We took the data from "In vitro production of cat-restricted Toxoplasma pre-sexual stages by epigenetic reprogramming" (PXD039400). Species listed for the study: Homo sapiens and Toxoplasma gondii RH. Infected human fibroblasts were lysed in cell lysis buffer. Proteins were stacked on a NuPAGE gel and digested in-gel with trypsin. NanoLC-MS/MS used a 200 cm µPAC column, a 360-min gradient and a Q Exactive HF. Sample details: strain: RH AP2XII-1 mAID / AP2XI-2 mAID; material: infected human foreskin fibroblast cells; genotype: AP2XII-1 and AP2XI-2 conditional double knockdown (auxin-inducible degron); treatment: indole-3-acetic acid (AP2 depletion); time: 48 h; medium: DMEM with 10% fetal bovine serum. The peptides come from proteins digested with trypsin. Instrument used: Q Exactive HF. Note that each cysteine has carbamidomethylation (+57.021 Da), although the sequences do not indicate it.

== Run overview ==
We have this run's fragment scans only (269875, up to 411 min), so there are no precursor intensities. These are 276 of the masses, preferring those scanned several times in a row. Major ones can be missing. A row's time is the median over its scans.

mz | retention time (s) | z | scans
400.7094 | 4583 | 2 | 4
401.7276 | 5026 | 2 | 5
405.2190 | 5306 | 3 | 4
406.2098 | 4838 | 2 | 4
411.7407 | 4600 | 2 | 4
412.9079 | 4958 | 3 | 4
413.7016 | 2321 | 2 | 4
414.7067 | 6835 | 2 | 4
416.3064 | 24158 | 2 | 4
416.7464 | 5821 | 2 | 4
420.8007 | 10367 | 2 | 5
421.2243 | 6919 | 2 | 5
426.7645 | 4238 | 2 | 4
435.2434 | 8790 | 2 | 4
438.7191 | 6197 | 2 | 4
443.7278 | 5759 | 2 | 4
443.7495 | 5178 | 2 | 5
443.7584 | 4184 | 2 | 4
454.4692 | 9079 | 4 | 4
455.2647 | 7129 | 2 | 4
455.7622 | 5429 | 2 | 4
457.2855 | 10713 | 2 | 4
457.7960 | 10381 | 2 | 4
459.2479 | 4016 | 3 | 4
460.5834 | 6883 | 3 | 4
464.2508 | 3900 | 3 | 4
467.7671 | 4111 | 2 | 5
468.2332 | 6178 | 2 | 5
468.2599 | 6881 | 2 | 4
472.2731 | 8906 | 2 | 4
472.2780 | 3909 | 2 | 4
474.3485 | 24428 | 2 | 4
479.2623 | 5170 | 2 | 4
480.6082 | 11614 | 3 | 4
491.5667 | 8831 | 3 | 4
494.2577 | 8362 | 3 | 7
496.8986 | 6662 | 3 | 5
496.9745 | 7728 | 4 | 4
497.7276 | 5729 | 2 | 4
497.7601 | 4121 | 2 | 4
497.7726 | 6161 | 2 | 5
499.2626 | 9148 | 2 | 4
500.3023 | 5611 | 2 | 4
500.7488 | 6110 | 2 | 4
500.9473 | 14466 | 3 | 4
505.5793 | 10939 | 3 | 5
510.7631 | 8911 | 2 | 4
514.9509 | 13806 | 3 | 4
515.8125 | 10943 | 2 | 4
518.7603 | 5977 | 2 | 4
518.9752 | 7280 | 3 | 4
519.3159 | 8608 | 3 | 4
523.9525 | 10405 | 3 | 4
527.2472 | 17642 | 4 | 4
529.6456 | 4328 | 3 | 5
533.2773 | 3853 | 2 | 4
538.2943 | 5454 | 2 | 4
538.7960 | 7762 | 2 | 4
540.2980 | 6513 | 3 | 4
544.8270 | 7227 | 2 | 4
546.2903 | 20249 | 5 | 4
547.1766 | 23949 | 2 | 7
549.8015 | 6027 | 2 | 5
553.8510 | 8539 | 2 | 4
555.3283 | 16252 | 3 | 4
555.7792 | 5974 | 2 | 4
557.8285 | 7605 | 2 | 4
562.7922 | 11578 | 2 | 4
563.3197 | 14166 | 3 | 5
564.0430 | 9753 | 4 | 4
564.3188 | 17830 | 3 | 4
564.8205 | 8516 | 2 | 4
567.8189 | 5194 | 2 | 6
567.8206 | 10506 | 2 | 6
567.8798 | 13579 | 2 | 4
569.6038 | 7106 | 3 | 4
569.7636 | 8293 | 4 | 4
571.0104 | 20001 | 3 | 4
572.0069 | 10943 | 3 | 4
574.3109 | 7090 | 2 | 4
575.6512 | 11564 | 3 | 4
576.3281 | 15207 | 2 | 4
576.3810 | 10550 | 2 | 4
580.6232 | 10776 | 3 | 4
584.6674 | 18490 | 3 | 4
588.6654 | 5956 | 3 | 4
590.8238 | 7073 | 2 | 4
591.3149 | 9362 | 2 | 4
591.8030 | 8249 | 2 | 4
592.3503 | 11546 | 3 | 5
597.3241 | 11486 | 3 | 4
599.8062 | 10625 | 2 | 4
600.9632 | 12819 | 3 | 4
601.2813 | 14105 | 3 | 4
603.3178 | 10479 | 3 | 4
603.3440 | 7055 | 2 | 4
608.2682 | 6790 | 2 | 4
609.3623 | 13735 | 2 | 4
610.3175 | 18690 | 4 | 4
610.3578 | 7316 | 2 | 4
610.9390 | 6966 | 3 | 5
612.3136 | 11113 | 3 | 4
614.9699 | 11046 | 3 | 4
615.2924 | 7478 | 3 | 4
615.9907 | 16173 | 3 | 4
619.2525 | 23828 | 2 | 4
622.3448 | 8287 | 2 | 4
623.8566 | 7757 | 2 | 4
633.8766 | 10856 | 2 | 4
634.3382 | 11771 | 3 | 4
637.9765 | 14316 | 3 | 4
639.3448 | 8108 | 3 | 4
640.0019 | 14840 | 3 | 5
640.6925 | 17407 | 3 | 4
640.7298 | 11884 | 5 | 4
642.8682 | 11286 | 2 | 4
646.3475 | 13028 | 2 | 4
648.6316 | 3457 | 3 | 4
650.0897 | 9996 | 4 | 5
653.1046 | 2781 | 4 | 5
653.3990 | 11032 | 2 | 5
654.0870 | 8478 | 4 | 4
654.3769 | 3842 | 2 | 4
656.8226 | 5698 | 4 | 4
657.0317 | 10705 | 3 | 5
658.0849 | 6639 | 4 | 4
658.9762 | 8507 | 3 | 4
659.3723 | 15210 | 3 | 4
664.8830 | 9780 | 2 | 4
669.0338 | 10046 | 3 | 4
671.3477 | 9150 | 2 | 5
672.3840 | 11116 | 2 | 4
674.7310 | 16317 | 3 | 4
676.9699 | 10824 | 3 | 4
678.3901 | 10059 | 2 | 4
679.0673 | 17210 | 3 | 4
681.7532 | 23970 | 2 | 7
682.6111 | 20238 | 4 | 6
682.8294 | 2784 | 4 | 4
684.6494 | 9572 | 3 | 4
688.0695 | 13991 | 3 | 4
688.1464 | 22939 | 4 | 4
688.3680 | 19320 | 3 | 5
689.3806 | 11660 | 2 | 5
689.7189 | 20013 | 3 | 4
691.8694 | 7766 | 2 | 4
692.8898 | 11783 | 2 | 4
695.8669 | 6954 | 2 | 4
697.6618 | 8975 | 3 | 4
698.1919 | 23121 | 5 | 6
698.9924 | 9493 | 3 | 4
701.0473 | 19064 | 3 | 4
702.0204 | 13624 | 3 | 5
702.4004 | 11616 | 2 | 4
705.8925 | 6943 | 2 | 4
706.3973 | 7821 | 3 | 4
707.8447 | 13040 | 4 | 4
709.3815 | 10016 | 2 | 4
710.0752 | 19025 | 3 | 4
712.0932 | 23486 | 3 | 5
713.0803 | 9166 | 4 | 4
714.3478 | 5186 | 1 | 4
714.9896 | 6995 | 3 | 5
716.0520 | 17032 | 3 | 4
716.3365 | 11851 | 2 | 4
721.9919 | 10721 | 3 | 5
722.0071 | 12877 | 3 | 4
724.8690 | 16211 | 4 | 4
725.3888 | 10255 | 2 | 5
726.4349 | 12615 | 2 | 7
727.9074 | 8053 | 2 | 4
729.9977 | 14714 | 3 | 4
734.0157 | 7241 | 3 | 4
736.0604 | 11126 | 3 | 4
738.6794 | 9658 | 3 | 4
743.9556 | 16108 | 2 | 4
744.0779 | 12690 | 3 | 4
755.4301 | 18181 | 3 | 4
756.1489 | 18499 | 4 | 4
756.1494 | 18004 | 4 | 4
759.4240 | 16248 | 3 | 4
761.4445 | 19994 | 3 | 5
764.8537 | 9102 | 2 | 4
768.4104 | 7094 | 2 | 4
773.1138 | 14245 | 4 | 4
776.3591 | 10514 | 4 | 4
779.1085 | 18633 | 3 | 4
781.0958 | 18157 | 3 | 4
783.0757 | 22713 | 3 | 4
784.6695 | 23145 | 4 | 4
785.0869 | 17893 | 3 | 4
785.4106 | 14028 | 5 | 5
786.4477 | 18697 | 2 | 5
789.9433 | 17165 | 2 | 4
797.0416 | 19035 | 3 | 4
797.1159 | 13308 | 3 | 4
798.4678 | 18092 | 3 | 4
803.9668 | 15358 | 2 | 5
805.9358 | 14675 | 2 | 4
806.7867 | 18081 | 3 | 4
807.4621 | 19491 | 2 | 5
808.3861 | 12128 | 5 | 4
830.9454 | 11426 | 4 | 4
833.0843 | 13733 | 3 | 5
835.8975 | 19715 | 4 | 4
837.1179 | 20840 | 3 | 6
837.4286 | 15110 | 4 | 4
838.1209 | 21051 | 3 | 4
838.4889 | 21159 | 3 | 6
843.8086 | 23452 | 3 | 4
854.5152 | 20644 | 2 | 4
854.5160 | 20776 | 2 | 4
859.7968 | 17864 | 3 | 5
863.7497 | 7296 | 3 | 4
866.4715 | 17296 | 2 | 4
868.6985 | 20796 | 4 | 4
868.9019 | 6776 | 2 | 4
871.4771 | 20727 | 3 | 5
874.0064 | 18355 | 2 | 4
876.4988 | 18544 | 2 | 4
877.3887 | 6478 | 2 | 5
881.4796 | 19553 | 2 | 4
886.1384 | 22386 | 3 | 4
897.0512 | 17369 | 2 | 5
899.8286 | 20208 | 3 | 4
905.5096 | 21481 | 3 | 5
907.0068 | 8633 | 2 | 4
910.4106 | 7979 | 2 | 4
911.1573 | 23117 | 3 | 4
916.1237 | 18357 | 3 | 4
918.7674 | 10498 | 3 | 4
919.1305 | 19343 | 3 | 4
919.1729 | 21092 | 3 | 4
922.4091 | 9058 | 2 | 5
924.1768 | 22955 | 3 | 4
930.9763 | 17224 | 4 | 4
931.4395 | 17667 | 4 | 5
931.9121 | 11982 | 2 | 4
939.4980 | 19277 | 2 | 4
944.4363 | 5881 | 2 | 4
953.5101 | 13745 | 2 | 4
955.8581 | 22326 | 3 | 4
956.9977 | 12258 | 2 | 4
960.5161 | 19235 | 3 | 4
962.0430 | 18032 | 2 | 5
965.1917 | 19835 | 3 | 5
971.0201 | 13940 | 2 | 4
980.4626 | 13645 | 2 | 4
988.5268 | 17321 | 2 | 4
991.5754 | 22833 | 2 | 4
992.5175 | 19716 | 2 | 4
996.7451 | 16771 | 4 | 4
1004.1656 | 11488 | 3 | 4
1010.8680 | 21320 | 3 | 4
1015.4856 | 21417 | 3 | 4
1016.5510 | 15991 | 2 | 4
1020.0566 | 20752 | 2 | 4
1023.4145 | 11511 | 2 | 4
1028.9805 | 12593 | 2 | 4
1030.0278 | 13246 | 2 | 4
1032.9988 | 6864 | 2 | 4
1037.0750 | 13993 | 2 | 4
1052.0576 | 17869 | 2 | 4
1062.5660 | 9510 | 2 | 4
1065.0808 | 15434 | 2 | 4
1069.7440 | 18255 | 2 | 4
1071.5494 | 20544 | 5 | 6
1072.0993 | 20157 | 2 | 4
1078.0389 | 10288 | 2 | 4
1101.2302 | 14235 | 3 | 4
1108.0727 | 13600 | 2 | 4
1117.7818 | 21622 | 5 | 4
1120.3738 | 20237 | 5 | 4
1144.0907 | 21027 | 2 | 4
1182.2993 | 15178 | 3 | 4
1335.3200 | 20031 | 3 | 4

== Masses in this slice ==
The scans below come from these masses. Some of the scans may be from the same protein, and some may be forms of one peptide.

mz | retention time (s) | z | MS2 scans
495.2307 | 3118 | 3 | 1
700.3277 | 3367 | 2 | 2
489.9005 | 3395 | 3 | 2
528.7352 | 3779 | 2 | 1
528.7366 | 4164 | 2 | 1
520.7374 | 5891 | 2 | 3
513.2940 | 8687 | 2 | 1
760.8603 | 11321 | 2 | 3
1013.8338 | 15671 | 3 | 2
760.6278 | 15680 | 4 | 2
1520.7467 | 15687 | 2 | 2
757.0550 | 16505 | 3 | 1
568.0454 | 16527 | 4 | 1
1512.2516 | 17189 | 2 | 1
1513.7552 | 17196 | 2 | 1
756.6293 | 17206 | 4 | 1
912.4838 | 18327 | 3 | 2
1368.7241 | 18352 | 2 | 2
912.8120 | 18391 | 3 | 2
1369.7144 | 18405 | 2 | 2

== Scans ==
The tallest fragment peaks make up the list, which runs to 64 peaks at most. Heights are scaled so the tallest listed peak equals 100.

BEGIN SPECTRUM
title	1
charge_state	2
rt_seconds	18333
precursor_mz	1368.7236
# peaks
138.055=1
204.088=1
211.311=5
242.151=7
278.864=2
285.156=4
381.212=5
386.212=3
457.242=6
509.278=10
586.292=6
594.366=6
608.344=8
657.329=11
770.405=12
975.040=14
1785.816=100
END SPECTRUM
Fragment annotation:
mz,ion
457.242,y(3) +YFK
586.292,y(4) +E
657.329,y(5) +A
770.405,y(6) +L
1785.816,y(17)
242.151,b(2) +LQ
509.278,b(5)-NH3
285.156,internal-LNG
Candidate: LQLNGLVVIGGDDSNTNAAILAEYFK picked at isotope +1 - uncertain

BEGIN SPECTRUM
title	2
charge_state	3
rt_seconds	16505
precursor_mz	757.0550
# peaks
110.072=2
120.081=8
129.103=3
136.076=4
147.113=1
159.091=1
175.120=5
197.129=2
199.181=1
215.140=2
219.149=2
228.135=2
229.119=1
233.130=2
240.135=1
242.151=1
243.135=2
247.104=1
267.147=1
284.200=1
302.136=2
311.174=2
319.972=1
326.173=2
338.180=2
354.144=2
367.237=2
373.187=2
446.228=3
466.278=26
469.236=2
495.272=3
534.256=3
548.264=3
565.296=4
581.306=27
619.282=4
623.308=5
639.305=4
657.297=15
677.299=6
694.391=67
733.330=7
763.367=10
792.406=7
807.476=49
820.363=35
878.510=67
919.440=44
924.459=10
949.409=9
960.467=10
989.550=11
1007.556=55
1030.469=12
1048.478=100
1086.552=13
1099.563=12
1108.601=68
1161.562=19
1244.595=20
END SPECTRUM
Fragment annotation:
mz,ion
175.120,y(1) +R
338.180,y(2) +Y
466.278,y(3) +K
581.306,y(4) +D
694.391,y(5) +I
807.476,y(6) +I
878.510,y(7) +A
1007.556,y(8) +E
1108.601,y(9) +T
657.297,b(6)
820.363,b(7) +Y
919.440,b(8) +V
1048.478,b(9) +E
1161.562,b(10) +L
989.550,y(8)-H2O
495.272,y(8)-H2O 2+
373.187,b(4)-H2O
1030.469,b(9)-H2O
1244.595,b(11)-H2O
129.103,a(2)
197.129,internal-LT-H2O
215.140,internal-LT
229.119,internal-VE
243.135,internal-EL
302.136,internal-TEA
354.144,internal-SHE
110.072,imm H
120.081,imm F
136.076,imm Y
Candidate: GVFSHEYVELTEAIIDKYR - secure

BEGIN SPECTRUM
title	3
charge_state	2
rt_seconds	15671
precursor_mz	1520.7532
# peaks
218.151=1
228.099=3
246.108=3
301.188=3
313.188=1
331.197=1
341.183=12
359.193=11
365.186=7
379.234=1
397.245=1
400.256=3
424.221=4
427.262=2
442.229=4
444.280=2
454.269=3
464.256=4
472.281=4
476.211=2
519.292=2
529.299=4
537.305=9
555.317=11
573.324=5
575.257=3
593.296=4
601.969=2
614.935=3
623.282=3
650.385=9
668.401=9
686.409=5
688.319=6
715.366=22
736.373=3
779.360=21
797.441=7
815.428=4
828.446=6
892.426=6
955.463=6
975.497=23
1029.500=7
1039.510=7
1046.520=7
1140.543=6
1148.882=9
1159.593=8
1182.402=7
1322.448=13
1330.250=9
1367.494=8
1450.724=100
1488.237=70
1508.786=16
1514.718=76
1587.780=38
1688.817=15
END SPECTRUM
Fragment annotation:
mz,ion
218.151,y(2) +AK
365.186,y(3) +M(+15.99)
464.256,y(4) +V
593.296,y(5) +E
779.360,y(7) +GE
1039.510,y(9) +FI
1514.718,y(13)
246.108,b(3) +SAS
359.193,b(4) +L
472.281,b(5) +I
573.324,b(6) +T
686.409,b(7) +L
1046.520,b(10) +ECA
1159.593,b(11) +L
301.188,y(3)-CH4SO
400.256,y(4)-CH4SO
529.299,y(5)-CH4SO
715.366,y(7)-CH4SO
828.446,y(8)-CH4SO
1450.724,y(13)-CH4SO
1587.780,y(14)-CH4SO
228.099,b(3)-H2O
341.183,b(4)-H2O
454.269,b(5)-H2O
555.317,b(6)-H2O
668.401,b(7)-H2O
797.441,b(8)-H2O
331.197,a(4)
444.280,a(5)
1488.237,p-CH4SO 2+
313.188,internal-ALQ
476.211,internal-PNYT
623.282,internal-PNYTF
Candidate: SASLITLECALQTHPNYTFIGEEVM(+15.99)AK picked at isotope +1 - secure

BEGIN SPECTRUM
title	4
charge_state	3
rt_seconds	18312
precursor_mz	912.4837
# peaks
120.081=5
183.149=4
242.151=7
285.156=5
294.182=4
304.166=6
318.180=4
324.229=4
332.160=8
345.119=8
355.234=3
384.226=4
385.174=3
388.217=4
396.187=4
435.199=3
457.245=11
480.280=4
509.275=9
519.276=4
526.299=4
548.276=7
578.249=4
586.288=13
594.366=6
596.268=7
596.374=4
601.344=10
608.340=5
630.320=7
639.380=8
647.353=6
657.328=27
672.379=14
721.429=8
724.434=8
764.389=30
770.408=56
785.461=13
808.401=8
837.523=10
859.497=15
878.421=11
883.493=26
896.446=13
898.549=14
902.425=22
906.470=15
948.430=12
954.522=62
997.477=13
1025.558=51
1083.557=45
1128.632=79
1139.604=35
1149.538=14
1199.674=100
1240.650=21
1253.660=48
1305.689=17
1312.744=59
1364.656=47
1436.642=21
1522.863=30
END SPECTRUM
Fragment annotation:
mz,ion
294.182,y(2) +FK
457.245,y(3) +Y
586.288,y(4) +E
657.328,y(5) +A
770.408,y(6) +L
883.493,y(7) +I
954.522,y(8) +A
1025.558,y(9) +A
1139.604,y(10) +N
1240.650,y(11) +T
242.151,b(2) +LQ
355.234,b(3) +L
526.299,b(5) +NG
639.380,b(6) +L
837.523,b(8) +VV
509.275,b(5)-NH3
721.429,b(7)-NH3
906.470,p-H2O 3+
285.156,internal-LNG
384.226,internal-NGLV
120.081,imm F
Candidate: LQLNGLVVIGGDDSNTNAAILAEYFK - secure

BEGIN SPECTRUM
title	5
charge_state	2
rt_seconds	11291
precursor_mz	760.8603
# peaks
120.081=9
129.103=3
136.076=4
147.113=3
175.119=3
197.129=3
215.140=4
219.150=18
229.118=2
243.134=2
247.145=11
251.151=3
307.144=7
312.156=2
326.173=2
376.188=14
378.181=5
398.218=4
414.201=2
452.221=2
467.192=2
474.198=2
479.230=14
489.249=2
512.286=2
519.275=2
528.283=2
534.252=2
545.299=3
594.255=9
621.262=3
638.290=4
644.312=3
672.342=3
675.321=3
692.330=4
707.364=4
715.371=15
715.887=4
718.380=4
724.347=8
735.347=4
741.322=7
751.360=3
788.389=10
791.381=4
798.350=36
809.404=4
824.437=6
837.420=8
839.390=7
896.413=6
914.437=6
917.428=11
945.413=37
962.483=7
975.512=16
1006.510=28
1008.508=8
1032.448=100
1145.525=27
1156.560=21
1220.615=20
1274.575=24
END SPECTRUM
Fragment annotation:
mz,ion
147.113,y(1) +K
307.144,y(2) +C
378.181,y(3) +A
479.230,y(4) +T
594.255,y(5) +D
741.322,y(6) +F
798.350,y(7) +G
945.413,y(8) +F
1032.448,y(9) +S
1145.525,y(10) +I
1274.575,y(11) +E
247.145,b(2) +FV
376.188,b(3) +E
129.103,y(1)-H2O
219.150,a(2)
215.140,internal-EI-CO
229.118,internal-VE
243.134,internal-EI
467.192,internal-FGFD
120.081,imm F
Candidate: FVEISFGFDTACK - secure

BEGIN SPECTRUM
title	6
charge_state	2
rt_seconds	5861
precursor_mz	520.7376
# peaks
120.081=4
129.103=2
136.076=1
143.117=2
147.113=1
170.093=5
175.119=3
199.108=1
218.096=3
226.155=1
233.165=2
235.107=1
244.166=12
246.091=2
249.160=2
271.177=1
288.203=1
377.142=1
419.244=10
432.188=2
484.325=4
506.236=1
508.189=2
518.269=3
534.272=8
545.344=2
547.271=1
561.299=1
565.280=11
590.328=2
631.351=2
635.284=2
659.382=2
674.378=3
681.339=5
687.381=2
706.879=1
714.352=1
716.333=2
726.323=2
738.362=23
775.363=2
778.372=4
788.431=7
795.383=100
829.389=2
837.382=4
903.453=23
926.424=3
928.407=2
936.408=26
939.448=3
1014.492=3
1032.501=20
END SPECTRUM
Fragment annotation:
mz,ion
175.119,y(1) +R
288.203,y(2) +I
419.244,y(3) +M
534.272,y(4) +D
681.339,y(5) +F
738.362,y(6) +G
795.383,y(7) +G
926.424,y(8) +M
246.091,b(2) +NM
271.177,y(2)-NH3
218.096,a(2)
120.081,imm F
Candidate: NMGGFDMIR - secure
Apparently also in the isolation window: GLFLPEDENLREK, 3+, precursor 520.61. Ions: y(1) 147.113, y(4) 545.344, y(5) 659.382, y(6) 788.431, y(7) 903.453, y(8) 1032.501

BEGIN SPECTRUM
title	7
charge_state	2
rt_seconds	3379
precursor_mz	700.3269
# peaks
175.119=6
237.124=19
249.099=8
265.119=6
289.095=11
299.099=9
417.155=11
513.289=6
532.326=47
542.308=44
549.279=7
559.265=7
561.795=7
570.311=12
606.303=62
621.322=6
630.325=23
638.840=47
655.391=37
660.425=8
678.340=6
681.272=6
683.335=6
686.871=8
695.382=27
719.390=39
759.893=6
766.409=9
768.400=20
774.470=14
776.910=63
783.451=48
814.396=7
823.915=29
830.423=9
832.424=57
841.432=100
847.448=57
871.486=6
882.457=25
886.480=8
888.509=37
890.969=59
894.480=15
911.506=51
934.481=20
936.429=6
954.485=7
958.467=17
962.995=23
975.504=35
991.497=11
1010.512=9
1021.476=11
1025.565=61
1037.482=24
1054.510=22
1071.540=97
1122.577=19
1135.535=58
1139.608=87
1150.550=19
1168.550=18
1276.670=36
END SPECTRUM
Fragment annotation:
mz,ion
175.119,y(1) +R
549.279,y(4) +NLM(+15.99)
606.303,y(5) +G
719.390,y(6) +I
847.448,y(7) +Q
975.504,y(8) +Q
1135.535,y(9) +C
265.119,b(2) +TY
681.272,b(5) +CQQ
542.308,y(5)-CH4SO
655.391,y(6)-CH4SO
783.451,y(7)-CH4SO
830.423,y(7)-NH3
911.506,y(8)-CH4SO
1071.540,y(9)-CH4SO
237.124,a(2)
Candidate: TYCQQIGNLM(+15.99)R - secure

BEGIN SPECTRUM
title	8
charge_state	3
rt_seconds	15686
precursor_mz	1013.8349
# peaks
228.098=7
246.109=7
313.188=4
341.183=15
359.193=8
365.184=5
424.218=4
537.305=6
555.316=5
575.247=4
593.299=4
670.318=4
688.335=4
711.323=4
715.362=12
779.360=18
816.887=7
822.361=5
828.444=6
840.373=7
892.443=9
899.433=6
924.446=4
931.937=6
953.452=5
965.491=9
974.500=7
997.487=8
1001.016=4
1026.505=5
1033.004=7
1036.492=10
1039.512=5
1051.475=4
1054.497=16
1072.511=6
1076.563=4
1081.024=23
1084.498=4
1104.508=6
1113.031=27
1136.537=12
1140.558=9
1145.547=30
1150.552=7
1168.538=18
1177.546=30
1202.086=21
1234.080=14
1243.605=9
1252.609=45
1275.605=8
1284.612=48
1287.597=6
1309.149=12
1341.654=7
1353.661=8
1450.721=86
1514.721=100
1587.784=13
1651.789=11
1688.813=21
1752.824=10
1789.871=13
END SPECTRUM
Fragment annotation:
mz,ion
365.184,y(3) +M(+15.99)AK
593.299,y(5) +EV
779.360,y(7) +GE
892.443,y(8) +I
1039.512,y(9) +F
1140.558,y(10) +T
1514.721,y(13) +PNY
1651.789,y(14) +H
1752.824,y(15) +T
997.487,y(17) 2+ +LQ
1033.004,y(18) 2+ +A
1113.031,y(19) 2+ +C
1177.546,y(20) 2+ +E
1234.080,y(21) 2+ +L
1284.612,y(22) 2+ +T
246.109,b(3) +SAS
359.193,b(4) +L
715.362,y(7)-CH4SO
828.444,y(8)-CH4SO
1076.563,y(10)-CH4SO
1353.661,y(12)-CH4SO
1450.721,y(13)-CH4SO
1587.784,y(14)-CH4SO
931.937,y(16)-H2O 2+
965.491,y(17)-CH4SO 2+
1081.024,y(19)-CH4SO 2+
1104.508,y(19)-NH3 2+
1145.547,y(20)-CH4SO 2+
1168.538,y(20)-H2O 2+
1202.086,y(21)-CH4SO 2+
1252.609,y(22)-CH4SO 2+
1275.605,y(22)-H2O 2+
228.098,b(3)-H2O
341.183,b(4)-H2O
555.316,b(6)-H2O
313.188,internal-ALQ
Candidate: SASLITLECALQTHPNYTFIGEEVM(+15.99)AK - secure

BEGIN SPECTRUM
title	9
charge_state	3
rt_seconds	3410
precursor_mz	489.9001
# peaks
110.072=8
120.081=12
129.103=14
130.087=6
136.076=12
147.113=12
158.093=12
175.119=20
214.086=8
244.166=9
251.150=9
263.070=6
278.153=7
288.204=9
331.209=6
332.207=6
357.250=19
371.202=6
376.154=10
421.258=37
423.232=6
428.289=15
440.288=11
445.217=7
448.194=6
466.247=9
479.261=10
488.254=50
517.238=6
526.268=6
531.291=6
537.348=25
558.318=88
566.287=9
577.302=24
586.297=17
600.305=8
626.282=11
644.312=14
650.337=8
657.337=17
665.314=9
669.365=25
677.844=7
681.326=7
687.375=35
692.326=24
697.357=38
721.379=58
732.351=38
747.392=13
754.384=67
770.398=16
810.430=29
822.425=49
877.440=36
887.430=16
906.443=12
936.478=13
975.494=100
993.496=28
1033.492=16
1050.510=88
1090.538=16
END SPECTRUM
Fragment annotation:
mz,ion
175.119,y(1) +R
421.258,y(3) +FV
558.318,y(4) +H
721.379,y(5) +Y
822.425,y(6) +T
936.478,y(7) +N
993.496,y(8) +G
1050.510,y(9) +G
975.494,y(8)-H2O
1033.492,y(9)-NH3
158.093,a(2)
110.072,imm H
120.081,imm F
136.076,imm Y
Candidate: NAMTGGNTYHFVR - secure

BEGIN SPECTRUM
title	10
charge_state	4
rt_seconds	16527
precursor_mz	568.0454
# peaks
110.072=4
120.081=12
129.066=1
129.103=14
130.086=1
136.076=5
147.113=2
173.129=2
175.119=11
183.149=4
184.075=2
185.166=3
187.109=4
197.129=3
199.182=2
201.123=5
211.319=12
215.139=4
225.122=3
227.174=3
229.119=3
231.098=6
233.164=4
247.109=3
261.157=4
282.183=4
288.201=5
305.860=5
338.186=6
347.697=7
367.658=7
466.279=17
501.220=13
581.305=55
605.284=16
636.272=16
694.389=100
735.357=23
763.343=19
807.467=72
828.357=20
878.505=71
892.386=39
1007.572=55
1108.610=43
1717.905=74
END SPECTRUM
The same neutral mass as scan 2, at another charge and at about the same time. The peaks in common include scan 2's y(1), y(2), y(3), y(4), y(5), y(6), y(7) and y(9).
Fragment annotation:
mz,ion
175.119,y(1) +R
338.186,y(2) +Y
466.279,y(3) +K
581.305,y(4) +D
694.389,y(5) +I
347.697,y(5) 2+
807.467,y(6) +I
878.505,y(7) +A
1108.610,y(9) +TE
129.103,a(2)
197.129,internal-LT-H2O
199.182,internal-II-CO
201.123,internal-VE-CO
215.139,internal-LT
227.174,internal-II
229.119,internal-VE
231.098,internal-TE
110.072,imm H
120.081,imm F
136.076,imm Y
Candidate: GVFSHEYVELTEAIIDKYR - probable

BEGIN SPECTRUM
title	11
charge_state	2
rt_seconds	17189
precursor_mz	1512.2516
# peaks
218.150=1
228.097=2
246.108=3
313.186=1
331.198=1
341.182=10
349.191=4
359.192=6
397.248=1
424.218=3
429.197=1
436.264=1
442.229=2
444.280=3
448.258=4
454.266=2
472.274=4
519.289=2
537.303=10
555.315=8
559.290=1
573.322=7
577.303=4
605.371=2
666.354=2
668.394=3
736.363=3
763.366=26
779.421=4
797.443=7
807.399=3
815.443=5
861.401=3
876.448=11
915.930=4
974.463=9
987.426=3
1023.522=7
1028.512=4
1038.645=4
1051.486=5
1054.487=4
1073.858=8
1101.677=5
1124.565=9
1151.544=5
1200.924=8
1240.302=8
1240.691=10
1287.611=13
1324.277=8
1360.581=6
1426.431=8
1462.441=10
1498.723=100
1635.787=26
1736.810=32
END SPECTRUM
Against scan 8, the neutral mass is about 15.99 Da lighter. Recurring here: that scan's b(3) and b(4). Moved by the same mass: scan 8's y(3) to 349.191, y(5) to 577.303, y(7) to 763.366, y(8) to 876.448, y(9) to 1023.522.
Fragment annotation:
mz,ion
218.150,y(2) +AK
349.191,y(3) +M
448.258,y(4) +V
577.303,y(5) +E
763.366,y(7) +GE
876.448,y(8) +I
1023.522,y(9) +F
1124.565,y(10) +T
1287.611,y(11) +Y
1498.723,y(13) +PN
1635.787,y(14) +H
1736.810,y(15) +T
246.108,b(3) +SAS
359.192,b(4) +L
472.274,b(5) +I
573.322,b(6) +T
815.443,b(8) +LE
559.290,y(5)-H2O
228.097,b(3)-H2O
341.182,b(4)-H2O
454.266,b(5)-H2O
555.315,b(6)-H2O
668.394,b(7)-H2O
797.443,b(8)-H2O
1028.512,b(10)-H2O
331.198,a(4)
444.280,a(5)
313.186,internal-ALQ
429.197,internal-IGEE
736.363,internal-PNYTFI
Candidate: SASLITLECALQTHPNYTFIGEEVMAK - secure

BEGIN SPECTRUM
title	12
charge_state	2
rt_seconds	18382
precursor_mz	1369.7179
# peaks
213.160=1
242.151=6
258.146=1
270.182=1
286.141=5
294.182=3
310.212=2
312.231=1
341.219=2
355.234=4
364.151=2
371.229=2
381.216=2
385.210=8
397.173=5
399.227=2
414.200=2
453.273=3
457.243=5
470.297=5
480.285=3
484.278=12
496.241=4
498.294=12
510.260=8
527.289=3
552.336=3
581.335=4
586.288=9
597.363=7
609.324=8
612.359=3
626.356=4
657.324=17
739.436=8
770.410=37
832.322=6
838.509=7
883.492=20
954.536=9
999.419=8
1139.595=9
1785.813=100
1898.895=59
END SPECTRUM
Fragment annotation:
mz,ion
294.182,y(2) +FK
457.243,y(3) +Y
586.288,y(4) +E
657.324,y(5) +A
770.410,y(6) +L
883.492,y(7) +I
954.536,y(8) +A
1139.595,y(10) +NA
1785.813,y(17)
1898.895,y(18) +I
242.151,b(2) +LQ
355.234,b(3) +L
527.289,b(5) +N(+0.98)G
739.436,b(7) +LV
838.509,b(8) +V
510.260,b(5)-NH3
213.160,internal-LV
270.182,internal-GLV
286.141,internal-LN(+0.98)G
312.231,internal-LVV
364.151,internal-AEY
385.210,internal-N(+0.98)GLV
399.227,internal-LN(+0.98)GL
414.200,internal-QLN(+0.98)G
Candidate: LQLN(+0.98)GLVVIGGDDSNTNAAILAEYFK picked at isotope +2 - probable

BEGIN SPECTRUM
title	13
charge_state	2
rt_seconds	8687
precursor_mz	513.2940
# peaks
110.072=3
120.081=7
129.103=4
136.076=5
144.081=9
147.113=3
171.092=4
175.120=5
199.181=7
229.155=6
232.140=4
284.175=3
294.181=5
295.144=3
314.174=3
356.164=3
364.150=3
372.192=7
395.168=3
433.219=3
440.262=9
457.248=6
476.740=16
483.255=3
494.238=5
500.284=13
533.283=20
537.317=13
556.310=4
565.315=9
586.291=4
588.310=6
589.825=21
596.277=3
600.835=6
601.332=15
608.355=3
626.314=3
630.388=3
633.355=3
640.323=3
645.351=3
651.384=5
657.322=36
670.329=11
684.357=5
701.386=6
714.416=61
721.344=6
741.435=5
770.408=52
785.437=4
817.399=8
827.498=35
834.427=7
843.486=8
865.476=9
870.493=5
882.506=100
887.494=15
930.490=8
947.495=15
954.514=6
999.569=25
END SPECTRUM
Compared with scan 4, this peptide measures about 1709.86 Da lighter. Recurring here: scan 4's y(2), y(3), y(4), y(5), y(6) and y(8).
Fragment annotation:
mz,ion
147.113,y(1) +K
294.181,y(2) +F
457.248,y(3) +Y
586.291,y(4) +E
657.322,y(5) +A
770.408,y(6) +L
954.514,y(8) +AI
129.103,y(1)-H2O
865.476,y(7)-H2O
120.081,imm F
136.076,imm Y
Candidate: AAILAEYFK - probable

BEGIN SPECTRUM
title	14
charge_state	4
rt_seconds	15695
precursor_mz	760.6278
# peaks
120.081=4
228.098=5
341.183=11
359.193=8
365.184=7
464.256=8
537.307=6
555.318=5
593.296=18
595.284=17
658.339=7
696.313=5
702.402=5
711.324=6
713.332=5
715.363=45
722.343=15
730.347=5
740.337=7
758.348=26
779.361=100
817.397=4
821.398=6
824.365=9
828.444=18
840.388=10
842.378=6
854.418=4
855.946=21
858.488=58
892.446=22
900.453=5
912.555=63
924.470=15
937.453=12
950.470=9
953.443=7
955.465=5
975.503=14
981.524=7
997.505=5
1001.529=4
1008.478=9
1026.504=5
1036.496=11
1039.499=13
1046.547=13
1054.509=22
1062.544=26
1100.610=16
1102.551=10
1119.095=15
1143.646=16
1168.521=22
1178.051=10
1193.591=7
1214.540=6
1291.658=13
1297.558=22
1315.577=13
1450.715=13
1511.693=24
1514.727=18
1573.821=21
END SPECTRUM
The same neutral mass as scan 8, in a different charge state and at about the same time. Recurring here: that scan's b(4), y(3), y(5), y(7), y(8), y(9), y(13) and y(17) 2+.
Fragment annotation:
mz,ion
365.184,y(3) +M(+15.99)AK
464.256,y(4) +V
593.296,y(5) +E
722.343,y(6) +E
779.361,y(7) +G
892.446,y(8) +I
1039.499,y(9) +F
1514.727,y(13)
997.505,y(17) 2+
359.193,b(4)
950.470,b(17) 2+
658.339,y(6)-CH4SO
715.363,y(7)-CH4SO
828.444,y(8)-CH4SO
1450.715,y(13)-CH4SO
817.397,y(14)-H2O 2+
1168.521,y(20)-H2O 2+
228.098,b(3)-H2O
341.183,b(4)-H2O
555.318,b(6)-H2O
120.081,imm F
Candidate: SASLITLECALQTHPNYTFIGEEVM(+15.99)AK - probable

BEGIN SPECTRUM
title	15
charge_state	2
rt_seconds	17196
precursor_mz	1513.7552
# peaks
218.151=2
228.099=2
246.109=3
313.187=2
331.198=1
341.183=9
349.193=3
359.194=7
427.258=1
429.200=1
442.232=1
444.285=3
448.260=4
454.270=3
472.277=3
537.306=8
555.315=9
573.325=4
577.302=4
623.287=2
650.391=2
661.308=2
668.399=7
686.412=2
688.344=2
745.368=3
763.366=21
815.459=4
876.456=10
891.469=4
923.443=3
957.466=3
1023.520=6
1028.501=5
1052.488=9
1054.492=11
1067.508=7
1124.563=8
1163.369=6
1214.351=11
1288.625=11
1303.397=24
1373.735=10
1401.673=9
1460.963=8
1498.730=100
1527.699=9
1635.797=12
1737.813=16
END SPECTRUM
Fragment annotation:
mz,ion
218.151,y(2) +AK
349.193,y(3) +M
448.260,y(4) +V
577.302,y(5) +E
763.366,y(7) +GE
876.456,y(8) +I
1023.520,y(9) +F
1124.563,y(10) +T
1401.673,y(12) +NY
1498.730,y(13) +P
1635.797,y(14) +H
246.109,b(3) +SAS
359.194,b(4) +L
472.277,b(5) +I
573.325,b(6) +T
686.412,b(7) +L
815.459,b(8) +E
1288.625,b(23) 2+
688.344,y(6)-H2O
228.099,b(3)-H2O
341.183,b(4)-H2O
454.270,b(5)-H2O
555.315,b(6)-H2O
668.399,b(7)-H2O
957.466,b(9)-H2O
1028.501,b(10)-H2O
331.198,a(4)
444.285,a(5)
313.187,internal-ALQ
429.200,internal-IGEE
623.287,internal-PNYTF
Candidate: SASLITLECALQTHPNYTFIGEEVMAK picked at isotope +3 - secure

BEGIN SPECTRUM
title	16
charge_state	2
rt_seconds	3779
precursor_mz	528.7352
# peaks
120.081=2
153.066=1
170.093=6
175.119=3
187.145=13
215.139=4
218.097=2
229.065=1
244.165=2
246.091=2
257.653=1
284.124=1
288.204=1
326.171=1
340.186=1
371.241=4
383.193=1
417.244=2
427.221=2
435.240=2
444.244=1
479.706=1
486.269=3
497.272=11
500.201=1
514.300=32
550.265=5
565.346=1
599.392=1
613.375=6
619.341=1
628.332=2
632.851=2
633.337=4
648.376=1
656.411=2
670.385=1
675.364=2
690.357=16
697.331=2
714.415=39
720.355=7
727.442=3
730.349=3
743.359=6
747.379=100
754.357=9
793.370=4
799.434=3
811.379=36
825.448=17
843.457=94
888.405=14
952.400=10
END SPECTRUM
Against scan 6, this peptide measures about 16.00 Da heavier. Recurring here: scan 6's b(2), y(1) and y(2). Moved by the same mass: that scan's y(3) to 435.240, y(4) to 550.265, y(5) to 697.331, y(6) to 754.357, y(7) to 811.379.
Fragment annotation:
mz,ion
175.119,y(1) +R
288.204,y(2) +I
435.240,y(3) +M(+15.99)
550.265,y(4) +D
697.331,y(5) +F
754.357,y(6) +G
811.379,y(7) +G
246.091,b(2) +NM
371.241,y(3)-CH4SO
486.269,y(4)-CH4SO
633.337,y(5)-CH4SO
690.357,y(6)-CH4SO
747.379,y(7)-CH4SO
793.370,y(7)-H2O
229.065,b(2)-NH3
218.097,a(2)
120.081,imm F
Candidate: NMGGFDM(+15.99)IR - probable
Apparently also in the isolation window: TLETVPLER, 2+, precursor 529.30. Ions: b(2) 215.139, y(3) 417.244, y(4) 514.300, y(6) 714.415, y(7) 843.457

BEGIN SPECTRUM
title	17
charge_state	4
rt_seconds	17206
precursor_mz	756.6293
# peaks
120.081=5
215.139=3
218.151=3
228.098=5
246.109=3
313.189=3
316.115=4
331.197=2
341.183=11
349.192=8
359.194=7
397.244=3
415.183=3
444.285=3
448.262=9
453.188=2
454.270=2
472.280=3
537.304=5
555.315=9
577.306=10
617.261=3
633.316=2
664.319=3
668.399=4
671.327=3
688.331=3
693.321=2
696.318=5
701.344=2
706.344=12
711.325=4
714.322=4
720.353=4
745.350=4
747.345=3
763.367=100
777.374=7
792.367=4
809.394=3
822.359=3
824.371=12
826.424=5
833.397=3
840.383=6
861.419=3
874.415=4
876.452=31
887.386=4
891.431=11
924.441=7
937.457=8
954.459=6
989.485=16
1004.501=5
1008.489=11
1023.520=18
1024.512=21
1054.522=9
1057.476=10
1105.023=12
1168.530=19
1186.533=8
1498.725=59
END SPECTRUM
The same neutral mass as scan 11, at another charge and at about the same time. The peaks in common include that scan's y(2), y(3), y(4), y(5), y(7), y(8), y(9) and y(13).
Fragment annotation:
mz,ion
218.151,y(2) +AK
349.192,y(3) +M
448.262,y(4) +V
577.306,y(5) +E
706.344,y(6) +E
763.367,y(7) +G
876.452,y(8) +I
1023.520,y(9) +F
701.344,y(12) 2+ +NYT
1498.725,y(13) +P
989.485,y(17) 2+
1105.023,y(19) 2+ +CA
246.109,b(3) +SAS
359.194,b(4) +L
472.280,b(5) +I
688.331,y(6)-H2O
745.350,y(7)-H2O
809.394,y(14)-H2O 2+
924.441,y(16)-NH3 2+
228.098,b(3)-H2O
341.183,b(4)-H2O
454.270,b(5)-H2O
555.315,b(6)-H2O
668.399,b(7)-H2O
331.197,a(4)
444.285,a(5)
215.139,internal-IT
313.189,internal-ALQ
316.115,internal-GEE
415.183,internal-GEEV
120.081,imm F
Candidate: SASLITLECALQTHPNYTFIGEEVMAK - secure

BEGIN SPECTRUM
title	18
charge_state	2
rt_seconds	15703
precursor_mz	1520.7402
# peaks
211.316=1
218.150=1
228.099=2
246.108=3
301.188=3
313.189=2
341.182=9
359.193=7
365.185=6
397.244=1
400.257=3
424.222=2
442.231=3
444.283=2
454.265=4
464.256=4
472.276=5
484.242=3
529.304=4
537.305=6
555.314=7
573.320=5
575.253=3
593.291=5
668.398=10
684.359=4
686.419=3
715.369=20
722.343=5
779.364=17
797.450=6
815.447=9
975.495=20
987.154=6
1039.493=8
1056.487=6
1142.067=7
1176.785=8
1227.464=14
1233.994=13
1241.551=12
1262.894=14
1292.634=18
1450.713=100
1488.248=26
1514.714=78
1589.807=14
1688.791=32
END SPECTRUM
Relative to scan 8, this peptide measures about 0.98 Da heavier. Recurring here: scan 8's b(3), b(4), y(3), y(5), y(7), y(9) and y(13).
Fragment annotation:
mz,ion
218.150,y(2) +AK
365.185,y(3) +M(+15.99)
464.256,y(4) +V
593.291,y(5) +E
722.343,y(6) +E
779.364,y(7) +G
1039.493,y(9) +FI
1514.714,y(13)
246.108,b(3) +SAS
359.193,b(4) +L
472.276,b(5) +I
573.320,b(6) +T
686.419,b(7) +L
815.447,b(8) +E
975.495,b(9) +C
301.188,y(3)-CH4SO
400.257,y(4)-CH4SO
1450.713,y(13)-CH4SO
228.099,b(3)-H2O
341.182,b(4)-H2O
454.265,b(5)-H2O
555.314,b(6)-H2O
668.398,b(7)-H2O
797.450,b(8)-H2O
444.283,a(5)
Candidate: SASLITLECALQ(+0.98)THPNYTFIGEEVM(+15.99)AK - uncertain or SASLITLECALQTHPNYTFIGEEVM(+15.99)AK picked at isotope +1 - outside chance

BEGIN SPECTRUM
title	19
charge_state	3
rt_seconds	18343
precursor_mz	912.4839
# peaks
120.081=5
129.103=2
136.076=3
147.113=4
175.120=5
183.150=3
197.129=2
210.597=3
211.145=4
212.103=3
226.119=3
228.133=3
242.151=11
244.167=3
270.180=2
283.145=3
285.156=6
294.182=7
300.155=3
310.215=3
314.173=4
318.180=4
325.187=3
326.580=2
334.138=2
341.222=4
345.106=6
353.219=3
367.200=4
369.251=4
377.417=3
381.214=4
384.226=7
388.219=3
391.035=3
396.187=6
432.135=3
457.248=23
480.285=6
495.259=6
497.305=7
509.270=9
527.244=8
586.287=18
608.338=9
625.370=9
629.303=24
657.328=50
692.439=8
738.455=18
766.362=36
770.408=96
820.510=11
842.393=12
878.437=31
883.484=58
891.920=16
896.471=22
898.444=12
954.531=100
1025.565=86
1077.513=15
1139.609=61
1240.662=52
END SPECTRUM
The same precursor as scan 4. Shared peaks include that scan's y(4), y(5), y(6), y(7), y(8), y(9), y(10) and y(11).
Fragment annotation:
mz,ion
147.113,y(1) +K
294.182,y(2) +F
457.248,y(3) +Y
586.287,y(4) +E
657.328,y(5) +A
770.408,y(6) +L
883.484,y(7) +I
954.531,y(8) +A
1025.565,y(9) +A
1139.609,y(10) +N
1240.662,y(11) +T
242.151,b(2) +LQ
738.455,b(7)
129.103,y(1)-H2O
509.270,b(5)-NH3
228.133,internal-LN
270.180,internal-GLV
285.156,internal-LNG
314.173,internal-LAE
345.106,internal-GGDD
369.251,internal-GLVV
384.226,internal-NGLV
432.135,internal-DDSN
120.081,imm F
136.076,imm Y
Candidate: LQLNGLVVIGGDDSNTNAAILAEYFK - probable

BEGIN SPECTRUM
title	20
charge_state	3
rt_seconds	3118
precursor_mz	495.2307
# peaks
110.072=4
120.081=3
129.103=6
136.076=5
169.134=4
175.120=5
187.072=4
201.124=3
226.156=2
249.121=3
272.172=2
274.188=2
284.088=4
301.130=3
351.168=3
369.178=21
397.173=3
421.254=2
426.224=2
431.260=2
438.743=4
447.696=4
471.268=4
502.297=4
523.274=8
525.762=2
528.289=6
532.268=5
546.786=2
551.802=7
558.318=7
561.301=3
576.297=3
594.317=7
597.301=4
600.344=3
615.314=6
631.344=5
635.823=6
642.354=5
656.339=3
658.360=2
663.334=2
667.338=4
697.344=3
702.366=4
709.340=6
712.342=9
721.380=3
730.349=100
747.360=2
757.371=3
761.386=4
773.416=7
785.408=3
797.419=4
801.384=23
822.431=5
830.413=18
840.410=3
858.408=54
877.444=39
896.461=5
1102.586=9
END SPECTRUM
Compared with scan 9, this peptide measures about 15.99 Da heavier. The peaks in common include scan 9's y(1), y(3), y(4), y(5) and y(6).
Fragment annotation:
mz,ion
175.120,y(1) +R
274.188,y(2) +V
421.254,y(3) +F
558.318,y(4) +H
721.380,y(5) +Y
822.431,y(6) +T
525.762,y(9) 2+ +GGN
110.072,imm H
120.081,imm F
136.076,imm Y
Candidate: NAM(+15.99)TGGNTYHFVR - probable

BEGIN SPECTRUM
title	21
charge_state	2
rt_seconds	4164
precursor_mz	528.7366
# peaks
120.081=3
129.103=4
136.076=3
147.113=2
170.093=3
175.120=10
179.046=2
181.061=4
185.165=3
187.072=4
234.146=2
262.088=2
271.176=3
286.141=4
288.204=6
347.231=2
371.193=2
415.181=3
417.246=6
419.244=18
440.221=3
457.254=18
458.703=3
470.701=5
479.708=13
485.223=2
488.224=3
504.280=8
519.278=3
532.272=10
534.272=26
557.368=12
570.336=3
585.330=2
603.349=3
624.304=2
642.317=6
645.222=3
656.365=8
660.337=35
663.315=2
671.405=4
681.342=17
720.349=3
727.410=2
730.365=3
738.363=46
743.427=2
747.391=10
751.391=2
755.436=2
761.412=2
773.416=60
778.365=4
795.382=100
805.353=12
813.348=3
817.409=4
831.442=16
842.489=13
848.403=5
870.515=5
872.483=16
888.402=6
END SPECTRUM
Compared with scan 6, the neutral mass is about 16.00 Da heavier. Recurring here: that scan's y(1), y(2), y(3), y(4), y(5), y(6) and y(7). Moved by the same mass: scan 6's b(2) to 262.088.
Fragment annotation:
mz,ion
175.120,y(1) +R
288.204,y(2) +I
419.244,y(3) +M
534.272,y(4) +D
681.342,y(5) +F
738.363,y(6) +G
795.382,y(7) +G
262.088,b(2) +NM(+15.99)
271.176,y(2)-NH3
720.349,y(6)-H2O
778.365,y(7)-NH3
120.081,imm F
Candidate: NM(+15.99)GGFDMIR - secure
Apparently also in the isolation window: LKDVEAVCNPIISK, 3+, precursor 529.29. Ions: y(1) 147.113, y(2) 234.146, y(3) 347.231, y(5) 557.368, b(5) 585.330, b(6) 656.365, b(7) 755.436, y(7) 831.442

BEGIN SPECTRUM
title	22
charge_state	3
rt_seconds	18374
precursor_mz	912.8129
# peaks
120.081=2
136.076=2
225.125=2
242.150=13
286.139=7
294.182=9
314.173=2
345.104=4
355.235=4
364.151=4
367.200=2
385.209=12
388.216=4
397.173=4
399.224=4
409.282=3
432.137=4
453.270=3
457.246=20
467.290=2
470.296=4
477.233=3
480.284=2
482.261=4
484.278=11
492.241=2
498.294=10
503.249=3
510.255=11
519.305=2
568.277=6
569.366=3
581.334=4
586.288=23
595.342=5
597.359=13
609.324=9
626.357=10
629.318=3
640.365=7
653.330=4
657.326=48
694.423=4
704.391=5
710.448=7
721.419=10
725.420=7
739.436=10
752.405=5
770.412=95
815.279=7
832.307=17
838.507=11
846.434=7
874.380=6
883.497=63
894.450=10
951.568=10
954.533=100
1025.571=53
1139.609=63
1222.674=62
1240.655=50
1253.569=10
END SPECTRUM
Relative to scan 19, the neutral mass is about 0.99 Da heavier. The peaks in common include that scan's y(4), y(5), y(6), y(7), y(8), y(9), y(10) and y(11). Shifted by that mass: that scan's b(7) to 739.436.
Fragment annotation:
mz,ion
294.182,y(2) +FK
457.246,y(3) +Y
586.288,y(4) +E
657.326,y(5) +A
770.412,y(6) +L
883.497,y(7) +I
954.533,y(8) +A
1025.571,y(9) +A
1139.609,y(10) +N
1240.655,y(11) +T
242.150,b(2) +LQ
355.235,b(3) +L
640.365,b(6) +N(+0.98)GL
739.436,b(7) +V
838.507,b(8) +V
568.277,y(4)-H2O
752.405,y(6)-H2O
225.125,b(2)-NH3
510.255,b(5)-NH3
721.419,b(7)-H2O
286.139,internal-LN(+0.98)G
314.173,internal-LAE
345.104,internal-GGDD
364.151,internal-AEY
385.209,internal-N(+0.98)GLV
399.224,internal-LN(+0.98)GL
432.137,internal-DDSN
477.233,internal-LAEY
120.081,imm F
136.076,imm Y
Candidate: LQLN(+0.98)GLVVIGGDDSNTNAAILAEYFK - probable

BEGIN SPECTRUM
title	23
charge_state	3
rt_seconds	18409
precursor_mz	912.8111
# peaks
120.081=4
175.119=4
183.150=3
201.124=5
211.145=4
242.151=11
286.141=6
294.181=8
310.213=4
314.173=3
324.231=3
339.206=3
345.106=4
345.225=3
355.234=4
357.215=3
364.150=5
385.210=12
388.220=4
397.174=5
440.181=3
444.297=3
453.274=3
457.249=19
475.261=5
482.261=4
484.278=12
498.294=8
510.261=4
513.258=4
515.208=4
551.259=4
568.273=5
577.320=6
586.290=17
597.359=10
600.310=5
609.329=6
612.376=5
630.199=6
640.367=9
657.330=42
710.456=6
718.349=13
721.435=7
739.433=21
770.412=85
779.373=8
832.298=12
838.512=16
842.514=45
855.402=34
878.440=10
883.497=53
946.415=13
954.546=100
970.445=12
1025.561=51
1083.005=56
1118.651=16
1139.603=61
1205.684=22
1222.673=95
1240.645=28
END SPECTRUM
Same precursor as scan 22. Recurring here: that scan's y(4), y(5), y(6), y(7), y(8), y(9), y(10) and y(11).
Fragment annotation:
mz,ion
294.181,y(2) +FK
457.249,y(3) +Y
586.290,y(4) +E
657.330,y(5) +A
770.412,y(6) +L
883.497,y(7) +I
954.546,y(8) +A
1025.561,y(9) +A
1139.603,y(10) +N
1240.645,y(11) +T
242.151,b(2) +LQ
355.234,b(3) +L
640.367,b(6) +N(+0.98)GL
739.433,b(7) +V
838.512,b(8) +V
568.273,y(4)-H2O
510.261,b(5)-NH3
721.435,b(7)-H2O
612.376,a(6)
286.141,internal-LN(+0.98)G
314.173,internal-LAE
345.106,internal-GGDD
364.150,internal-AEY
385.210,internal-N(+0.98)GLV
440.181,internal-EYF
120.081,imm F
Candidate: LQLN(+0.98)GLVVIGGDDSNTNAAILAEYFK - probable

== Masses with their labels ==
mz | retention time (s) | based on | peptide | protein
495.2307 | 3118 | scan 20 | NAM(+15.99)TGGNTYHFVR | Pyrophosphate--fructose 6-phosphate 1-phosphotransferase (B9Q857)
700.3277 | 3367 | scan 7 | TYCQQIGNLM(+15.99)R | Pyrophosphate--fructose 6-phosphate 1-phosphotransferase (B9Q857)
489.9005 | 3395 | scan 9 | NAMTGGNTYHFVR | Pyrophosphate--fructose 6-phosphate 1-phosphotransferase (B9Q857)
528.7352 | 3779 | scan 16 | NMGGFDM(+15.99)IR | Pyrophosphate--fructose 6-phosphate 1-phosphotransferase (B9Q857)
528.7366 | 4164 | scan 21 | NM(+15.99)GGFDMIR | Pyrophosphate--fructose 6-phosphate 1-phosphotransferase (B9Q857)
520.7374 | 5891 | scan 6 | NMGGFDMIR | Pyrophosphate--fructose 6-phosphate 1-phosphotransferase (B9Q857)
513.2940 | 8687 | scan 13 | AAILAEYFK | Pyrophosphate--fructose 6-phosphate 1-phosphotransferase (B9Q857)
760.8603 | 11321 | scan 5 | FVEISFGFDTACK | Pyrophosphate--fructose 6-phosphate 1-phosphotransferase (B9Q857)
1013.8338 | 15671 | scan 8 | SASLITLECALQTHPNYTFIGEEVM(+15.99)AK | Pyrophosphate--fructose 6-phosphate 1-phosphotransferase (B9Q857)
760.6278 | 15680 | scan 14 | SASLITLECALQTHPNYTFIGEEVM(+15.99)AK | Pyrophosphate--fructose 6-phosphate 1-phosphotransferase (B9Q857)
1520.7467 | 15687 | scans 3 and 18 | SASLITLECALQTHPNYTFIGEEVM(+15.99)AK picked at isotope +1 | Pyrophosphate--fructose 6-phosphate 1-phosphotransferase (B9Q857)
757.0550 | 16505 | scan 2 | GVFSHEYVELTEAIIDKYR | Pyrophosphate--fructose 6-phosphate 1-phosphotransferase (B9Q857)
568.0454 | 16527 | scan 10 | GVFSHEYVELTEAIIDKYR | Pyrophosphate--fructose 6-phosphate 1-phosphotransferase (B9Q857)
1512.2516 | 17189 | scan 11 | SASLITLECALQTHPNYTFIGEEVMAK | Pyrophosphate--fructose 6-phosphate 1-phosphotransferase (B9Q857)
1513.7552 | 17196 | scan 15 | SASLITLECALQTHPNYTFIGEEVMAK picked at isotope +3 | Pyrophosphate--fructose 6-phosphate 1-phosphotransferase (B9Q857)
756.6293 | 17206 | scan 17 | SASLITLECALQTHPNYTFIGEEVMAK | Pyrophosphate--fructose 6-phosphate 1-phosphotransferase (B9Q857)
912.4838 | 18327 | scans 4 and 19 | LQLNGLVVIGGDDSNTNAAILAEYFK | Pyrophosphate--fructose 6-phosphate 1-phosphotransferase (B9Q857)
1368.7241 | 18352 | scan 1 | LQLNGLVVIGGDDSNTNAAILAEYFK picked at isotope +1 (uncertain) | Pyrophosphate--fructose 6-phosphate 1-phosphotransferase (B9Q857), if the peptide is right
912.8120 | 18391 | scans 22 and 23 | LQLN(+0.98)GLVVIGGDDSNTNAAILAEYFK | Pyrophosphate--fructose 6-phosphate 1-phosphotransferase (B9Q857)
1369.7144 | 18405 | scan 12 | LQLN(+0.98)GLVVIGGDDSNTNAAILAEYFK picked at isotope +2 | Pyrophosphate--fructose 6-phosphate 1-phosphotransferase (B9Q857)

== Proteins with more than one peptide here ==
- Scans 2, 3, 4, 5, 6, 7, 8, 9, 10, 11, 12, 13, 14, 15, 16, 17, 18, 19, 20, 21, 22 and 23: 8 peptides of Pyrophosphate--fructose 6-phosphate 1-phosphotransferase (BN1205_067980, B9Q857, Toxoplasma gondii). These scans cover residues 174-201, 223-248, 271-307 and 312-338 of its 1225 residues. Scan 1 may belong here too.